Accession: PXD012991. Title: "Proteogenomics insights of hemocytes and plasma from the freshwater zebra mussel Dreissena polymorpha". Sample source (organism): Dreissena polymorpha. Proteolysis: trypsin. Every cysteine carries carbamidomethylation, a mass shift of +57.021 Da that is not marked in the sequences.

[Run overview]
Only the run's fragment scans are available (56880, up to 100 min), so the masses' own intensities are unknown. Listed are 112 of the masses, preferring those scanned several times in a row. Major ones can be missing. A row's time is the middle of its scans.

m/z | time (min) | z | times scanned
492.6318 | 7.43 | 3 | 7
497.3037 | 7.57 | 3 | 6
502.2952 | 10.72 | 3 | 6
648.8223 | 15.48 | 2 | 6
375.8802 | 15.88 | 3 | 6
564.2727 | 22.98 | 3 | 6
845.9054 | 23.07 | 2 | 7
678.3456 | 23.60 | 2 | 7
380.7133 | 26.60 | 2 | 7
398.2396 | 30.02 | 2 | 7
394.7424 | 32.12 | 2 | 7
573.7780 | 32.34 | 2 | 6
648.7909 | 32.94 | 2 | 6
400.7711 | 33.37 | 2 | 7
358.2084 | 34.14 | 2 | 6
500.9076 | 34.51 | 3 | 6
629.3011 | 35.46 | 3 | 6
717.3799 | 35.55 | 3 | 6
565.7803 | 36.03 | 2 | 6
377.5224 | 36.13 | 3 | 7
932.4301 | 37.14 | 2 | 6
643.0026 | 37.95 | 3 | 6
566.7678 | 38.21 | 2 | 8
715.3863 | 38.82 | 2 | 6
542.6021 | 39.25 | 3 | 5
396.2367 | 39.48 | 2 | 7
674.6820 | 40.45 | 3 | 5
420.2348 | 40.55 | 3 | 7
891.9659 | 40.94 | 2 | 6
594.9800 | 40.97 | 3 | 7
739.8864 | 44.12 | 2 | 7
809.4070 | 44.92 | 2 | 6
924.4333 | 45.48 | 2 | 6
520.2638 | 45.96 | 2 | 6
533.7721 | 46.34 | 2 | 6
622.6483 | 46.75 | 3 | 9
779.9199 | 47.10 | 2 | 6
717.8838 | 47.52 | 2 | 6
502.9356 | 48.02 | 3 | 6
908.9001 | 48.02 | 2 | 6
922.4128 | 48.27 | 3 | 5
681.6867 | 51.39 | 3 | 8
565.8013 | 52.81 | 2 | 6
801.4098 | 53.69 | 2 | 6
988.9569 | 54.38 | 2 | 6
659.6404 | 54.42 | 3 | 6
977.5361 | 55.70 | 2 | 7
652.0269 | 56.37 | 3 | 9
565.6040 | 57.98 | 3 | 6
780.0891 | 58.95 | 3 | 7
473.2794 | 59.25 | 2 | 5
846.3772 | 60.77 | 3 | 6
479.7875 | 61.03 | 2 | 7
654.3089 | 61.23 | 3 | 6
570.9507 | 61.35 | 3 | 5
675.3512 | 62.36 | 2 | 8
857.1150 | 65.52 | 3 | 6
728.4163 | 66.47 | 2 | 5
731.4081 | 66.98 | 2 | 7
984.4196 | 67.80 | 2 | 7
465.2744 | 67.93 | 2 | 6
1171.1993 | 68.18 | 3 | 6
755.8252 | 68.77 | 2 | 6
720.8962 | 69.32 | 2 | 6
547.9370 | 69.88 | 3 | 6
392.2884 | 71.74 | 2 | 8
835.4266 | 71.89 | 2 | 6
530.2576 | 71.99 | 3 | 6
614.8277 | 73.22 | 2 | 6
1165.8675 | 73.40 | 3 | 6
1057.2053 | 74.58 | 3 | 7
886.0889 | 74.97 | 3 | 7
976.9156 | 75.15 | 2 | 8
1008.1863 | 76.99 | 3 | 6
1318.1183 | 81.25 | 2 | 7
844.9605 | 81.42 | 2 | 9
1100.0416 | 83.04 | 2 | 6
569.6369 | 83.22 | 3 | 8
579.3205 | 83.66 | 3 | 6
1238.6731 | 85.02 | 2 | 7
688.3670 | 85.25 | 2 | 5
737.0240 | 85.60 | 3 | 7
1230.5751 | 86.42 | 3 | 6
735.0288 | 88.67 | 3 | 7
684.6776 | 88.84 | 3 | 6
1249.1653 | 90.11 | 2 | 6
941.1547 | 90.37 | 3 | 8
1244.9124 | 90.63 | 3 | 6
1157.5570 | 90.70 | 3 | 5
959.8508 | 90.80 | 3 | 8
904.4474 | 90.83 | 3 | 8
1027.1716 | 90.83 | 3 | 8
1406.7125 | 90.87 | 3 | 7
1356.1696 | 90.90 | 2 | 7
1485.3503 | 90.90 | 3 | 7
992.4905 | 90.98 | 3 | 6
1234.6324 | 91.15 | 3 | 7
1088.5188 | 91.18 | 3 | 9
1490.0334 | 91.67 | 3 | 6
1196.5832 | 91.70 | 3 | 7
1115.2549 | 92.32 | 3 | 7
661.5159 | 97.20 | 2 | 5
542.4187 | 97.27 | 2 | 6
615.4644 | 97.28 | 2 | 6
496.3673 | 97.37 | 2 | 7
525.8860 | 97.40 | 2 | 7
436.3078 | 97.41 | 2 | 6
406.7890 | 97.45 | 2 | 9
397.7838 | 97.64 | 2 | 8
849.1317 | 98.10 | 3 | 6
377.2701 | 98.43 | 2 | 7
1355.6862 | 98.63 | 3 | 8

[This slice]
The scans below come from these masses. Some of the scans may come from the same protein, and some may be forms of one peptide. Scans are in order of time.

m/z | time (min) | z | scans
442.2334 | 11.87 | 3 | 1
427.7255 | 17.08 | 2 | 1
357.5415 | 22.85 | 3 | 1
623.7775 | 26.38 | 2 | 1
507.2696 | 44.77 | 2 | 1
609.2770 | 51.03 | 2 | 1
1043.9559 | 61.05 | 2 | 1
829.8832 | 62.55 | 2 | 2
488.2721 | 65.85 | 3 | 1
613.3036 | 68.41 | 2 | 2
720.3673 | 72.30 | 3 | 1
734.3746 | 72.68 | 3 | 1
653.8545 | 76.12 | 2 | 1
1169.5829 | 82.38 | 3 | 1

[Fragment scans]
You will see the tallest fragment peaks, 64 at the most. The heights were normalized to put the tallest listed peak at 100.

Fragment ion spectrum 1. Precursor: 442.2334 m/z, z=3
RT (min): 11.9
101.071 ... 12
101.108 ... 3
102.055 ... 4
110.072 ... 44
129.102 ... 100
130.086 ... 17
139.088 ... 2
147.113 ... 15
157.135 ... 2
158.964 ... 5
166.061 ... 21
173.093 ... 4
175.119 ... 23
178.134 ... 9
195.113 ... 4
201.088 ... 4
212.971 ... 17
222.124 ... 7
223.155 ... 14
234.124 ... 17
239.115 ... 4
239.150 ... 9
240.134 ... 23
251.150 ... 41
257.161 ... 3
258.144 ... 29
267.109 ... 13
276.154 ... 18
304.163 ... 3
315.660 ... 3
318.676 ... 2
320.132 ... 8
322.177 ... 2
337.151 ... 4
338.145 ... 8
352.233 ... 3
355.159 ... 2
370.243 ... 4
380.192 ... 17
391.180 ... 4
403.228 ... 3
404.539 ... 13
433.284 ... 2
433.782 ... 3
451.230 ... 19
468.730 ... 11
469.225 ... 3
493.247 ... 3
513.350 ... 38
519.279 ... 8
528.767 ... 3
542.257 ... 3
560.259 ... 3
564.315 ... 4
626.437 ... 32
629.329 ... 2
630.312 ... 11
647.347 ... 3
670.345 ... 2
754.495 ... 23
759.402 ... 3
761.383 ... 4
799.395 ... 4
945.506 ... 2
Best candidate: LHEALNQKDEK - firm
Protein: Sarcoplasmic calcium-binding protein (DPMN_026691, A0A9D4RCU4)
Fragment annotation:
129.102 y1-H2O
110.072 Imm-H
251.150 b2
258.144 y2-H2O
451.230 b4
276.154 y2
380.192 b3
130.086 y1-NH3
147.113 y1
223.155 a2
404.539 y10 3+
101.071 Imm-Q
630.312 y5-NH3
338.145 internal HEA
519.279 y4
391.180 y3
102.055 Imm-E
564.315 b5
761.383 y6
101.108 Imm-K
647.347 y5
315.660 y5-NH3 2+
528.767 y9-H2O 2+
945.506 y8
629.329 y5-H2O

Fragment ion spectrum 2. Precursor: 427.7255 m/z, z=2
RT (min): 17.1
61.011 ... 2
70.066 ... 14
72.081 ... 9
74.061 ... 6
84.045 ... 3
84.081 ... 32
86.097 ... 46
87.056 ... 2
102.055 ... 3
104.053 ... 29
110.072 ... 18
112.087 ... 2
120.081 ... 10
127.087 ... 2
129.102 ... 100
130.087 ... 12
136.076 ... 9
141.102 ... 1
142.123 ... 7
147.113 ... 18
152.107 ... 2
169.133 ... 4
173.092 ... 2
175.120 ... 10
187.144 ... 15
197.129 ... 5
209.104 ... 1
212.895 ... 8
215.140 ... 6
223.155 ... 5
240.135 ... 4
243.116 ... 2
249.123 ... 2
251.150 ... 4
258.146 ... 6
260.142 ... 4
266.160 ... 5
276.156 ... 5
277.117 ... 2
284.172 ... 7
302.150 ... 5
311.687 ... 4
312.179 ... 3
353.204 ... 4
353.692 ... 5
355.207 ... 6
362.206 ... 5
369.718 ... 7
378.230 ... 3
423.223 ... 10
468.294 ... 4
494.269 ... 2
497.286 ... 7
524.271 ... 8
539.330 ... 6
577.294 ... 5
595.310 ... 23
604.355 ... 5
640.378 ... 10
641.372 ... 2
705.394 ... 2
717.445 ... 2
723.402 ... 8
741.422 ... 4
Best candidate: MKATFEK - firm
Protein: Calponin-homology (CH) domain-containing protein (DPMN_006175, A0A9D4RUM4)
Fragment annotation:
129.102 y1-H2O
84.081 Imm-K-NH3
104.053 Imm-M
595.310 y5
147.113 y1
130.087 y1-NH3
120.081 Imm-F
423.223 y3
723.402 y6
524.271 y4
258.146 y2-H2O
74.061 Imm-T
276.156 y2
362.206 y6 2+
577.294 y5-H2O
353.692 y6-NH3 2+
260.142 b2
84.045 Imm-E-H2O
102.055 Imm-E
705.394 y6-H2O
243.116 b2-NH3

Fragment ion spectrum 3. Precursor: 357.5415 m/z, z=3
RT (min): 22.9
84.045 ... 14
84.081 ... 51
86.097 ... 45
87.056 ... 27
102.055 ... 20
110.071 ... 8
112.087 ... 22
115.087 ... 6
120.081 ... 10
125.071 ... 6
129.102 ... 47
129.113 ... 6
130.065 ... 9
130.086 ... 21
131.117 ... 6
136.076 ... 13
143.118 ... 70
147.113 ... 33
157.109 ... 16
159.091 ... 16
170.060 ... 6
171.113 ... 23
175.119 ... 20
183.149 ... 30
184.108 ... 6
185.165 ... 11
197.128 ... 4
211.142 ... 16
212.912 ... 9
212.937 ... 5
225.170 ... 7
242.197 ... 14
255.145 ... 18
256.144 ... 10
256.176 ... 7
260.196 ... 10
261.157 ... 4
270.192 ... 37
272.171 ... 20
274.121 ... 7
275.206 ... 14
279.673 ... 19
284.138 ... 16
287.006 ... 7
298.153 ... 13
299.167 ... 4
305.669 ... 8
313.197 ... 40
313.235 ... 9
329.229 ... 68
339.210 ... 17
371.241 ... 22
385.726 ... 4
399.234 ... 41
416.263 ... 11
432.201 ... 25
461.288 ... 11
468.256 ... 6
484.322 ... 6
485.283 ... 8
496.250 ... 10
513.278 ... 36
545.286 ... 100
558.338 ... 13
Best candidate: RLENPWKK - firm
Protein: Acetyl-coenzyme A carboxylase carboxyl transferase subunit beta domain-containing protein (DPMN_132503, A0A9D4FW99)
Fragment annotation:
84.081 Imm-K-NH3
129.102 y1-H2O
86.097 Imm-L/I
399.234 b3
270.192 b2
513.278 b4
147.113 y1
87.056 Imm-N
371.241 a3
112.087 Imm-R-NH3
130.086 y1-NH3
102.055 Imm-E
279.673 y4 2+
159.091 Imm-W
242.197 a2
275.206 y2
84.045 Imm-E-H2O
558.338 y4
461.288 y3
496.250 b4-NH3
305.669 b5 2+
485.283 a4
129.113 a1

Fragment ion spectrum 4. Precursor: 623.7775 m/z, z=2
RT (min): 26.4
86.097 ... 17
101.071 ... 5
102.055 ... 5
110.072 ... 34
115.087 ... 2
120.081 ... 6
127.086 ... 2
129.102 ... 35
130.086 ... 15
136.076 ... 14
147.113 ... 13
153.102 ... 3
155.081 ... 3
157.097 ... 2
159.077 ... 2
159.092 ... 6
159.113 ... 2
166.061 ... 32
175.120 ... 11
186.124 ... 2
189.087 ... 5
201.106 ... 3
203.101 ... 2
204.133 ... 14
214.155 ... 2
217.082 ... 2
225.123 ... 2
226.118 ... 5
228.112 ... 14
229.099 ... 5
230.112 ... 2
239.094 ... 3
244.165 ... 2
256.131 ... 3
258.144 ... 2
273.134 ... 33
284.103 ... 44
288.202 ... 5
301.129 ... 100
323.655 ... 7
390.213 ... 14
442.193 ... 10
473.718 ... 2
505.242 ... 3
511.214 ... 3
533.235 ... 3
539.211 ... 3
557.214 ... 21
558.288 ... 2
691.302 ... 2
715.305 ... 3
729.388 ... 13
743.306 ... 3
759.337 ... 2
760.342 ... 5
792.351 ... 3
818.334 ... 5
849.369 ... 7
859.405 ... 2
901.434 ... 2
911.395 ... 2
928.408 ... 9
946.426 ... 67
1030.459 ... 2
Best candidate: YHPGTGEDWGK - firm
Protein: Transmembrane 9 superfamily member (DPMN_138127, A0A9D4JH00)
Fragment annotation:
301.129 b2
946.426 y9
129.102 y1-H2O
110.072 Imm-H
273.134 a2
130.086 y1-NH3
390.213 y3
136.076 Imm-Y
204.133 y2
147.113 y1
442.193 internal PGTGE
928.408 y9-H2O
849.369 y8
159.092 Imm-W
102.055 Imm-E
505.242 y4
792.351 y7
155.081 internal PG
533.235 y10-H2O 2+
256.131 internal PGT
127.086 internal PG-CO
186.124 y2-H2O
473.718 y9 2+
159.077 internal GT
691.302 y6

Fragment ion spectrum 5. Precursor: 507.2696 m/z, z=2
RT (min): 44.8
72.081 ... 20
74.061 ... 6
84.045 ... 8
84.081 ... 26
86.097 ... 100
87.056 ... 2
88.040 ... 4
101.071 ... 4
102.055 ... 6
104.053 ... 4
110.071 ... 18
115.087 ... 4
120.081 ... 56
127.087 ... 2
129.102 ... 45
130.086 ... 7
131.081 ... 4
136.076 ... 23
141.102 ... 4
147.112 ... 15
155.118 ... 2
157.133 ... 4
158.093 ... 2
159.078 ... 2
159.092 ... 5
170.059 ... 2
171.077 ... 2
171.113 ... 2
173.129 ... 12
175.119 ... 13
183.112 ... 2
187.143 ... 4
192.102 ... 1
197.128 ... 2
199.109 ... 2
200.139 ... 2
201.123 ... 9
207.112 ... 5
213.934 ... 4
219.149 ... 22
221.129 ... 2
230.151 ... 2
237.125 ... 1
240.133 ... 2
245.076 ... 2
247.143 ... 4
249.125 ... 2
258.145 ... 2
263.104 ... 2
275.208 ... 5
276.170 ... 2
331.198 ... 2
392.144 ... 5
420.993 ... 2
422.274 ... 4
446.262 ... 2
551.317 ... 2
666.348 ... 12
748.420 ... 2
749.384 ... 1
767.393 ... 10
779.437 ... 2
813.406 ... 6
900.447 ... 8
Best candidate: LSFDEFKK - firm
Protein: Sarcoplasmic calcium-binding protein (DPMN_026691, A0A9D4RCU4)
Fragment annotation:
86.097 Imm-L/I
120.081 Imm-F
129.102 y1-H2O
84.081 Imm-K-NH3
147.112 y1
666.348 y5
173.129 a2
201.123 b2
900.447 y7
84.045 Imm-E-H2O
130.086 y1-NH3
813.406 y6
102.055 Imm-E
275.208 y2
392.144 internal FDE
422.274 y3
88.040 Imm-D
263.104 internal FD
245.076 internal DE
276.170 internal FK
183.112 b2-H2O
551.317 y4

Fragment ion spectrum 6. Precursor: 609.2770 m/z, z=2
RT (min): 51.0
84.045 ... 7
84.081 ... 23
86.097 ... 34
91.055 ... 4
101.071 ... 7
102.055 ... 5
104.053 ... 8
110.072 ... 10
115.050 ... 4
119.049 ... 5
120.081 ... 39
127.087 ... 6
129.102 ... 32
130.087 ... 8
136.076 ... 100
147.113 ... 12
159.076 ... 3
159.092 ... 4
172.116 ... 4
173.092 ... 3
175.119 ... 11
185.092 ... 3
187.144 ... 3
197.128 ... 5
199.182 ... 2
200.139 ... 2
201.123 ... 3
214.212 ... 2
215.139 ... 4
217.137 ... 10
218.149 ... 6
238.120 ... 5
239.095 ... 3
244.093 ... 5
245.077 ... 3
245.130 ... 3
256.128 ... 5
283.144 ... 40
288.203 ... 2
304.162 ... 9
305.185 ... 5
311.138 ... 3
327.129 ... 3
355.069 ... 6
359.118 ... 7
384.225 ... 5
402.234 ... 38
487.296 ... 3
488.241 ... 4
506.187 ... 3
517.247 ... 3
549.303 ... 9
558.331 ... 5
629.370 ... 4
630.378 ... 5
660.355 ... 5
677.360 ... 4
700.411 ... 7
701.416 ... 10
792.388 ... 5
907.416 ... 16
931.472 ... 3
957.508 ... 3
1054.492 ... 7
Best candidate: YFDDQFPSAK - firm
Protein: Coatomer subunit zeta (DPMN_074286, A0A9D4BDX8)
Fragment annotation:
136.076 Imm-Y
283.144 a2
120.081 Imm-F
402.234 y4
129.102 y1-H2O
84.081 Imm-K-NH3
907.416 y8
147.113 y1
549.303 y5
130.087 y1-NH3
359.118 internal DDQ
1054.492 y9
101.071 Imm-Q
84.045 Imm-Q-NH3
218.149 y2
244.093 internal DQ
384.225 y4-H2O
792.388 y7
238.120 internal PSA-H2O
305.185 y3
256.128 internal PSA
677.360 y6
201.123 y2-NH3
311.138 b2
506.187 internal FDDQ
185.092 internal PS
159.076 internal SA
245.130 internal FP
200.139 y2-H2O

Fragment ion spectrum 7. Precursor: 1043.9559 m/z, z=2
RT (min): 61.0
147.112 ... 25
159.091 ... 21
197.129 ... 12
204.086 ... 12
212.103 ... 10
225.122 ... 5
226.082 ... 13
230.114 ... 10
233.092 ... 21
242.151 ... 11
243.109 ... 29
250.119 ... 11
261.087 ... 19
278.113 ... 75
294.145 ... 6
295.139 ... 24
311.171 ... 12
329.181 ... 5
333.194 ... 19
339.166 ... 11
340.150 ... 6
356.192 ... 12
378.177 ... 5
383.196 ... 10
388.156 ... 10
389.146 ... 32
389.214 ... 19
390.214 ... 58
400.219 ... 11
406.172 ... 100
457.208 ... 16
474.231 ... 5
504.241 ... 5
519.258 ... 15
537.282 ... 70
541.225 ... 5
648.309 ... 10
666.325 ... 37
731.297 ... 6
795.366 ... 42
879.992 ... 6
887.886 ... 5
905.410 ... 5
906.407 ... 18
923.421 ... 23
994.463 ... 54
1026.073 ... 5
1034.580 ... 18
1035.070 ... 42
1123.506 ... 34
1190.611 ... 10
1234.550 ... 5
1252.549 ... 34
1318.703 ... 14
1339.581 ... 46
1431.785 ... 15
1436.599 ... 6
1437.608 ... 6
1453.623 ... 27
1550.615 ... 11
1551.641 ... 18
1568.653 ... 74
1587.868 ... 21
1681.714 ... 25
Best candidate: YNQIDNSEEAQEEFGWK - firm
Protein: Transmembrane 9 superfamily member (DPMN_138127, A0A9D4JH00)
Fragment annotation:
406.172 b3
278.113 b2
1568.653 y13
537.282 y4
390.214 y3
994.463 y8
1339.581 y11
795.366 y6
666.325 y5
1252.549 y10
1123.506 y9
389.146 b3-NH3
243.109 internal NQ
1453.623 y12
147.112 y1
923.421 y7
159.091 Imm-W
333.194 y2
261.087 b2-NH3
906.407 y7-NH3
519.258 b4
356.192 internal NQI
1550.615 b13
242.151 internal QI
250.119 a2
648.309 y5-H2O
1437.608 y12-NH3 M+1
1436.599 y12-NH3
731.297 b6-NH3
378.177 a3

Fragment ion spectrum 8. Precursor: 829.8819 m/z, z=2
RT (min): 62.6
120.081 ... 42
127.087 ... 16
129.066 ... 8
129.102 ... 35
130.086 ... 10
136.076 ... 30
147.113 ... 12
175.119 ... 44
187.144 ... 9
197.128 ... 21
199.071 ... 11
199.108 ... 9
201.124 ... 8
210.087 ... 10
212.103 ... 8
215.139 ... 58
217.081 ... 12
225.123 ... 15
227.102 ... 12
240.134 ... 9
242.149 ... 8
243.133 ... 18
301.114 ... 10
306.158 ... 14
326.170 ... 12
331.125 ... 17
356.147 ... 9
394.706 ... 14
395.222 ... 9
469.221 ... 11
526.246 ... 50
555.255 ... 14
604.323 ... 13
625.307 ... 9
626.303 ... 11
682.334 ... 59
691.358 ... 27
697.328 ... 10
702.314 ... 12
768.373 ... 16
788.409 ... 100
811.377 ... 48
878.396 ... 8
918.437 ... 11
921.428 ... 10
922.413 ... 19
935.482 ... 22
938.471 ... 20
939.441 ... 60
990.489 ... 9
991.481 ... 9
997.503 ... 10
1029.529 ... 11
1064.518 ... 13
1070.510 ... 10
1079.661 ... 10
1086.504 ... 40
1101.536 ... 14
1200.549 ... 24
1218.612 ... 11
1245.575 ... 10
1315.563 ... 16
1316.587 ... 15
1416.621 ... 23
Best candidate: ELTDNFQEGVGYMR - firm
Protein: Uncharacterized protein (DPMN_024902, A0A9D4LQM6)
Fragment annotation:
939.441 y8
682.334 y6
215.139 a2
526.246 y4
811.377 y7
175.119 y1
120.081 Imm-F
1086.504 y9
136.076 Imm-Y
1200.549 y10
1416.621 y12
922.413 y8-NH3
243.133 b2
331.125 internal TDN
1315.563 y11
225.123 b2-H2O
306.158 y2
326.170 b3-H2O
217.081 internal TD
702.314 b6-H2O
199.071 internal TD-H2O
469.221 y3
921.428 y8-H2O
625.307 y5

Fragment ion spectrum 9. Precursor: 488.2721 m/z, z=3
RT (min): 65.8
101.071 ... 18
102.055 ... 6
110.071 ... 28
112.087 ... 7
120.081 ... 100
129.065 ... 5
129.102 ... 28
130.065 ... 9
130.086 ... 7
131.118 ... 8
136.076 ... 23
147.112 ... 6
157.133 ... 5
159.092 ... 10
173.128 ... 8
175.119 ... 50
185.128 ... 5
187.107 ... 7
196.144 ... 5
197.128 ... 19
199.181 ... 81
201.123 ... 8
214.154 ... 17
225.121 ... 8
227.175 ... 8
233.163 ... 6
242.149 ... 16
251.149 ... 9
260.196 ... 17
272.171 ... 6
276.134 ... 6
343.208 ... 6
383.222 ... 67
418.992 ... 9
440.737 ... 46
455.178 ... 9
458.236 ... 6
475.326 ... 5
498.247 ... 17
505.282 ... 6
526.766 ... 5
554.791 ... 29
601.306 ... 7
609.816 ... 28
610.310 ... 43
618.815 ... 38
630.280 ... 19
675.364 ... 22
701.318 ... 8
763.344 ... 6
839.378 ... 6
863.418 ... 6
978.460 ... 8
Best candidate: IIQLDDFISSRR - firm
Protein: Sarcoplasmic calcium-binding protein (DPMN_026691, A0A9D4RCU4)
Fragment annotation:
120.081 Imm-F
199.181 a2
383.222 y6 2+
175.119 y1
440.737 y7 2+
610.310 y10-NH3 2+
618.815 y10 2+
554.791 y9 2+
609.816 y10-H2O 2+
675.364 y11 2+
101.071 Imm-Q
498.247 y8 2+
214.154 internal IQ-CO
242.149 internal IQ
227.175 b2
201.123 internal IS
173.128 internal IS-CO
978.460 y8-NH3
112.087 Imm-R-NH3
505.282 y4

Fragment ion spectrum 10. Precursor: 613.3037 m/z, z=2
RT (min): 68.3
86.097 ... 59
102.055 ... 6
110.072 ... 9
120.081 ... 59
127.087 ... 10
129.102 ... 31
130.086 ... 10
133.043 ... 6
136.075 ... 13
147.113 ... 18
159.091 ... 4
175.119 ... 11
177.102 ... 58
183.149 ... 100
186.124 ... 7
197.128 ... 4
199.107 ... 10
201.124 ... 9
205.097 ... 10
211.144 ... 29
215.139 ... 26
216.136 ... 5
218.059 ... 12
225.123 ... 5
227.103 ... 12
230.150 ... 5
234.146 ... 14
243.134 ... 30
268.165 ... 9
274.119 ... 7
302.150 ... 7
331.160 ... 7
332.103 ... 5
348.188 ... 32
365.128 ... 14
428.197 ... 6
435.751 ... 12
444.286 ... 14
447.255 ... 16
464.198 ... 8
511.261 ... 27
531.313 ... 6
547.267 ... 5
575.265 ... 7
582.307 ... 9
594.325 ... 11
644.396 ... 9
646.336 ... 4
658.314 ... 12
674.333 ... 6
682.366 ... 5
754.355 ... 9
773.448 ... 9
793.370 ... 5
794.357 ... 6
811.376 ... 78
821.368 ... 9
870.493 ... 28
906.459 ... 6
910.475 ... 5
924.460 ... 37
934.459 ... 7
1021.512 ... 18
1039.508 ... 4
Best candidate: GFPLGCFVNSK - firm
Protein: Transmembrane 9 superfamily member (DPMN_138127, A0A9D4JH00)
Fragment annotation:
183.149 internal PL-CO
811.376 y7
86.097 Imm-L/I
120.081 Imm-F
177.102 a2
924.460 y8
348.188 y3
129.102 y1-H2O
211.144 internal PL
511.261 y9 2+
147.113 y1
1021.512 y9
447.255 y4
365.128 internal GCF
234.146 y2
218.059 internal GC
594.325 y5
130.086 y1-NH3
205.097 b2
754.355 y6
268.165 internal PLG
464.198 internal GCFV
331.160 y3-NH3
575.265 internal PLGCF
302.150 b3
133.043 Imm-C(cam)
674.333 internal PLGCFV
428.197 internal PLGC
794.357 y7-NH3
216.136 y2-H2O
793.370 y7-H2O

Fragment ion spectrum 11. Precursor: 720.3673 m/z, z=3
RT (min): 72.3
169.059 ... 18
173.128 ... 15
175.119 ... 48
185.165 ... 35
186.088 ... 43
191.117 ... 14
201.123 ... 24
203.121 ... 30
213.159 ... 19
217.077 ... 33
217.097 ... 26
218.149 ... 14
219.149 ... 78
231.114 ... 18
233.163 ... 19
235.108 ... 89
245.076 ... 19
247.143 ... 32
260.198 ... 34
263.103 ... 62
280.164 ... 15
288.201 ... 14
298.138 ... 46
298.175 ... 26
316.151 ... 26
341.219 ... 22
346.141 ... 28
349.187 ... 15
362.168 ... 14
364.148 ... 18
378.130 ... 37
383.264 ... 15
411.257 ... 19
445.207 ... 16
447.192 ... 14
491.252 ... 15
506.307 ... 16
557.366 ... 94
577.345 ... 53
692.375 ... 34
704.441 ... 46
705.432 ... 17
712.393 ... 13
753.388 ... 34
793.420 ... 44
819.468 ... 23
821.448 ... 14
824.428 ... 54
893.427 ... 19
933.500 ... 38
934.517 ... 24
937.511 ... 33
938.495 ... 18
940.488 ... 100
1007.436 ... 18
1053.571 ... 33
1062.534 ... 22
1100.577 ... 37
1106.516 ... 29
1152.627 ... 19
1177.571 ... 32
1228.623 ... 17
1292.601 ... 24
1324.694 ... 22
Best candidate: GQVDSYDKNVIFTDAFIAR - firm
Protein: E3 UFM1-protein ligase 1-like N-terminal domain-containing protein (DPMN_043977, A0A9D4D2E4)
Fragment annotation:
940.488 y8
577.345 y5
175.119 y1
793.420 y7
186.088 b2
692.375 y6
1053.571 y9
1106.516 b10
346.141 internal FTD-H2O
1152.627 y10
169.059 b2-NH3
1007.436 b9
364.148 internal FTD
506.307 y4
Looks chimeric with: FDDENDFPSLIK (2+), giving y2 260.198, b2 263.103, b3 378.130, y5 557.366, y8 933.500, y10 1177.571, y11 1292.601

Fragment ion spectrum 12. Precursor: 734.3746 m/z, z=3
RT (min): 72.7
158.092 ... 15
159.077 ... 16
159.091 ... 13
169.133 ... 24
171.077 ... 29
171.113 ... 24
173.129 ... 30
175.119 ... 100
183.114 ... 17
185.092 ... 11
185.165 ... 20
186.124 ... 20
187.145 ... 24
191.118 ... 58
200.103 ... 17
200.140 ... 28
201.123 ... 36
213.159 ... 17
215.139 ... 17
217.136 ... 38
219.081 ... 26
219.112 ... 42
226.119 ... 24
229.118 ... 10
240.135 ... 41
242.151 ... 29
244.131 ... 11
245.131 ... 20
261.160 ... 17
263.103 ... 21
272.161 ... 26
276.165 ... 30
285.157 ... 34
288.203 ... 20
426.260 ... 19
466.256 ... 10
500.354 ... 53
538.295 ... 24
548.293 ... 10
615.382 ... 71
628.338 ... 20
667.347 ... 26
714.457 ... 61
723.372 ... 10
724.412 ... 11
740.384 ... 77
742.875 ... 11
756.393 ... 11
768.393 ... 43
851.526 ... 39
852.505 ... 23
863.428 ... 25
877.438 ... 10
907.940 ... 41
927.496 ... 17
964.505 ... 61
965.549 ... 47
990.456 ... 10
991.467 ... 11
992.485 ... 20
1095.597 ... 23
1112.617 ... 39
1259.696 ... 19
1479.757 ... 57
Best candidate: FAEKDTSYFFNHVDLVIR - firm
Protein: Transmembrane 9 superfamily member (DPMN_138127, A0A9D4JH00)
Fragment annotation:
175.119 y1
615.382 y5
714.457 y6
191.118 a2
500.354 y4
965.549 y8
219.112 b2
907.940 b15 2+
1112.617 y9
851.526 y7
863.428 y14 2+
1095.597 y9-NH3
288.203 y2
426.260 y7 2+
1259.696 y10
927.496 y15 2+
158.092 y1-NH3
548.293 y9-NH3 2+

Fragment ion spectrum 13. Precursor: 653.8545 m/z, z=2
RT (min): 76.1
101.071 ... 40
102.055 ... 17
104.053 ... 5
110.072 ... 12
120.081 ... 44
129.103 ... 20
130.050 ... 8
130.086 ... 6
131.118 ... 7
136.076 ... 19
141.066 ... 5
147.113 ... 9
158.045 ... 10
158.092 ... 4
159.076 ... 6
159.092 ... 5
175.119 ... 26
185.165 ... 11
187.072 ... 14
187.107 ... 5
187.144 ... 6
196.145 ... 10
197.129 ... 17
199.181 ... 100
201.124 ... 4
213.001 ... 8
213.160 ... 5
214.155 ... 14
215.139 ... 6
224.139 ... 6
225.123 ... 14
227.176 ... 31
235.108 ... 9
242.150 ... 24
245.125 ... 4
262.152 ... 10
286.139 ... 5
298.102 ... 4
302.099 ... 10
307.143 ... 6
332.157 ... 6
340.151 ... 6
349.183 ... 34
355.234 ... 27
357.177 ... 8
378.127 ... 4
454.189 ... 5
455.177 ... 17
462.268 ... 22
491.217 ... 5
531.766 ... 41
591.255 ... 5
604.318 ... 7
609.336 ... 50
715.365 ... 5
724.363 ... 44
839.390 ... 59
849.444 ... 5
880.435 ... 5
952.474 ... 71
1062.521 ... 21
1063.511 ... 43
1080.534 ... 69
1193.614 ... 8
Relative to scan 9, the neutral mass is about 156.10 Da lighter. Recurring here: that scan's b2 and y1. Shifted by that mass: scan 9's y4 to 349.183 (y3 here).
Best candidate: IIQLDDFISSR - firm
Protein: Sarcoplasmic calcium-binding protein (DPMN_026691, A0A9D4RCU4)
Fragment annotation:
199.181 a2
952.474 y8
1080.534 y9
839.390 y7
609.336 y5
724.363 y6
120.081 Imm-F
1063.511 y9-NH3
531.766 y9-H2O 2+
101.071 Imm-Q
349.183 y3
227.176 b2
355.234 b3
175.119 y1
242.150 internal IQ
462.268 y4
1062.521 y9-H2O
214.155 internal IQ-CO
262.152 y2
1193.614 y10
357.177 internal QLD
332.157 y3-NH3
491.217 internal LDDF
245.125 y2-NH3
201.124 internal IS
158.092 y1-NH3
378.127 internal DDF

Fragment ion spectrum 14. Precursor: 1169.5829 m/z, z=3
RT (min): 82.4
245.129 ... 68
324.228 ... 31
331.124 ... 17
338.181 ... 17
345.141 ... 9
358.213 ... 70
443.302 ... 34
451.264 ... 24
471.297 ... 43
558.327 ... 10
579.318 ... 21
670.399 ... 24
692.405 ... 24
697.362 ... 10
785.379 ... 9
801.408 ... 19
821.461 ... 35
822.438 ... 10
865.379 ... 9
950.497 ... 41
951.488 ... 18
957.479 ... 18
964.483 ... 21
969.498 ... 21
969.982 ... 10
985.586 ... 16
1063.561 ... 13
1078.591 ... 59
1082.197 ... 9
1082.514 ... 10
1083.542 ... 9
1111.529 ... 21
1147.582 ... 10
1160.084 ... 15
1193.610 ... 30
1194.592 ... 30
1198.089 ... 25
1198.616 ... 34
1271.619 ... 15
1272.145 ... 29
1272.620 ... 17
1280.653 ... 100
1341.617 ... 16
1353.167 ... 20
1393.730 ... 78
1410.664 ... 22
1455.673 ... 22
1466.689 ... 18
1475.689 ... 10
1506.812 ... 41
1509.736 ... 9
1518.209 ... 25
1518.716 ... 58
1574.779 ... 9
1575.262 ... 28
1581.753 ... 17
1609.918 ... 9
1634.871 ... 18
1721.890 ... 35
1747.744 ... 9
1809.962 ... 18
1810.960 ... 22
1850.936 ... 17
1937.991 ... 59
Best candidate: FPLLSQDYFTENISESQLLSDKEELQLYR via the M+1 peak - firm
Protein: BTB domain-containing protein (DPMN_001669, A0A9D4MK78)
Fragment annotation:
1280.653 y10
1393.730 y11
358.213 b3
245.129 b2
1078.591 y8
1937.991 y16
1518.716 y25 2+ M+1
471.297 b4
950.497 y7
1506.812 y12
821.461 y6
1721.890 y14
443.302 a4
324.228 internal PLL
1194.592 b10-H2O
1193.610 y9
1518.209 y25 2+
1198.089 y20 2+
692.405 y5
451.264 y3
1410.664 y23 2+
1455.673 b12
1111.529 b9
964.483 b8
579.318 y4
969.498 y16 2+
1353.167 y22 2+
801.408 b7
1634.871 y13
338.181 y2
331.124 internal SQD
1850.936 y15
1341.617 b11
1271.619 y21 2+
558.327 b5
697.362 y11 2+
1147.582 y19 2+
1509.736 y25-NH3 2+
1574.779 y26 2+
1083.542 a9
345.141 internal TEN

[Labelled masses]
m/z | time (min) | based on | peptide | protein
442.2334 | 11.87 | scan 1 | LHEALNQKDEK | Sarcoplasmic calcium-binding protein (A0A9D4RCU4)
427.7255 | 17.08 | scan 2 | MKATFEK | Calponin-homology (CH) domain-containing protein (A0A9D4RUM4)
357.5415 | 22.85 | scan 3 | RLENPWKK | Acetyl-coenzyme A carboxylase carboxyl transferase subunit beta domain-containing protein (A0A9D4FW99)
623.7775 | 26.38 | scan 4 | YHPGTGEDWGK | Transmembrane 9 superfamily member (A0A9D4JH00)
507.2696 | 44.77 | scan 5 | LSFDEFKK | Sarcoplasmic calcium-binding protein (A0A9D4RCU4)
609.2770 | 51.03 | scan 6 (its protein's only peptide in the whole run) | YFDDQFPSAK | Coatomer subunit zeta (A0A9D4BDX8) (rests on one peptide)
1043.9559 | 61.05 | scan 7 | YNQIDNSEEAQEEFGWK | Transmembrane 9 superfamily member (A0A9D4JH00)
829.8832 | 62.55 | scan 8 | ELTDNFQEGVGYMR | Uncharacterized protein (A0A9D4LQM6)
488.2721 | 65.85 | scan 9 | IIQLDDFISSRR | Sarcoplasmic calcium-binding protein (A0A9D4RCU4)
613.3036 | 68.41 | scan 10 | GFPLGCFVNSK | Transmembrane 9 superfamily member (A0A9D4JH00)
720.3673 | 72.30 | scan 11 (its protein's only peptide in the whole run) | GQVDSYDKNVIFTDAFIAR | E3 UFM1-protein ligase 1-like N-terminal domain-containing protein (A0A9D4D2E4) (rests on one peptide)
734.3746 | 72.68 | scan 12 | FAEKDTSYFFNHVDLVIR | Transmembrane 9 superfamily member (A0A9D4JH00)
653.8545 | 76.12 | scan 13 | IIQLDDFISSR | Sarcoplasmic calcium-binding protein (A0A9D4RCU4)
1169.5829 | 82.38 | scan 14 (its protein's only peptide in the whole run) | FPLLSQDYFTENISESQLLSDKEELQLYR via the M+1 peak | BTB domain-containing protein (A0A9D4MK78) (rests on one peptide)

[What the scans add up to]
- Scans 1, 5, 9 and 13: 4 peptides of Sarcoplasmic calcium-binding protein (DPMN_026691, A0A9D4RCU4). These scans cover residues 74-85 and 118-136 of its 187 residues.
- Scans 4, 7, 10 and 12: 4 peptides of Transmembrane 9 superfamily member (DPMN_138127, A0A9D4JH00). These scans cover residues 159-169, 182-210 and 324-340 of its 654 residues.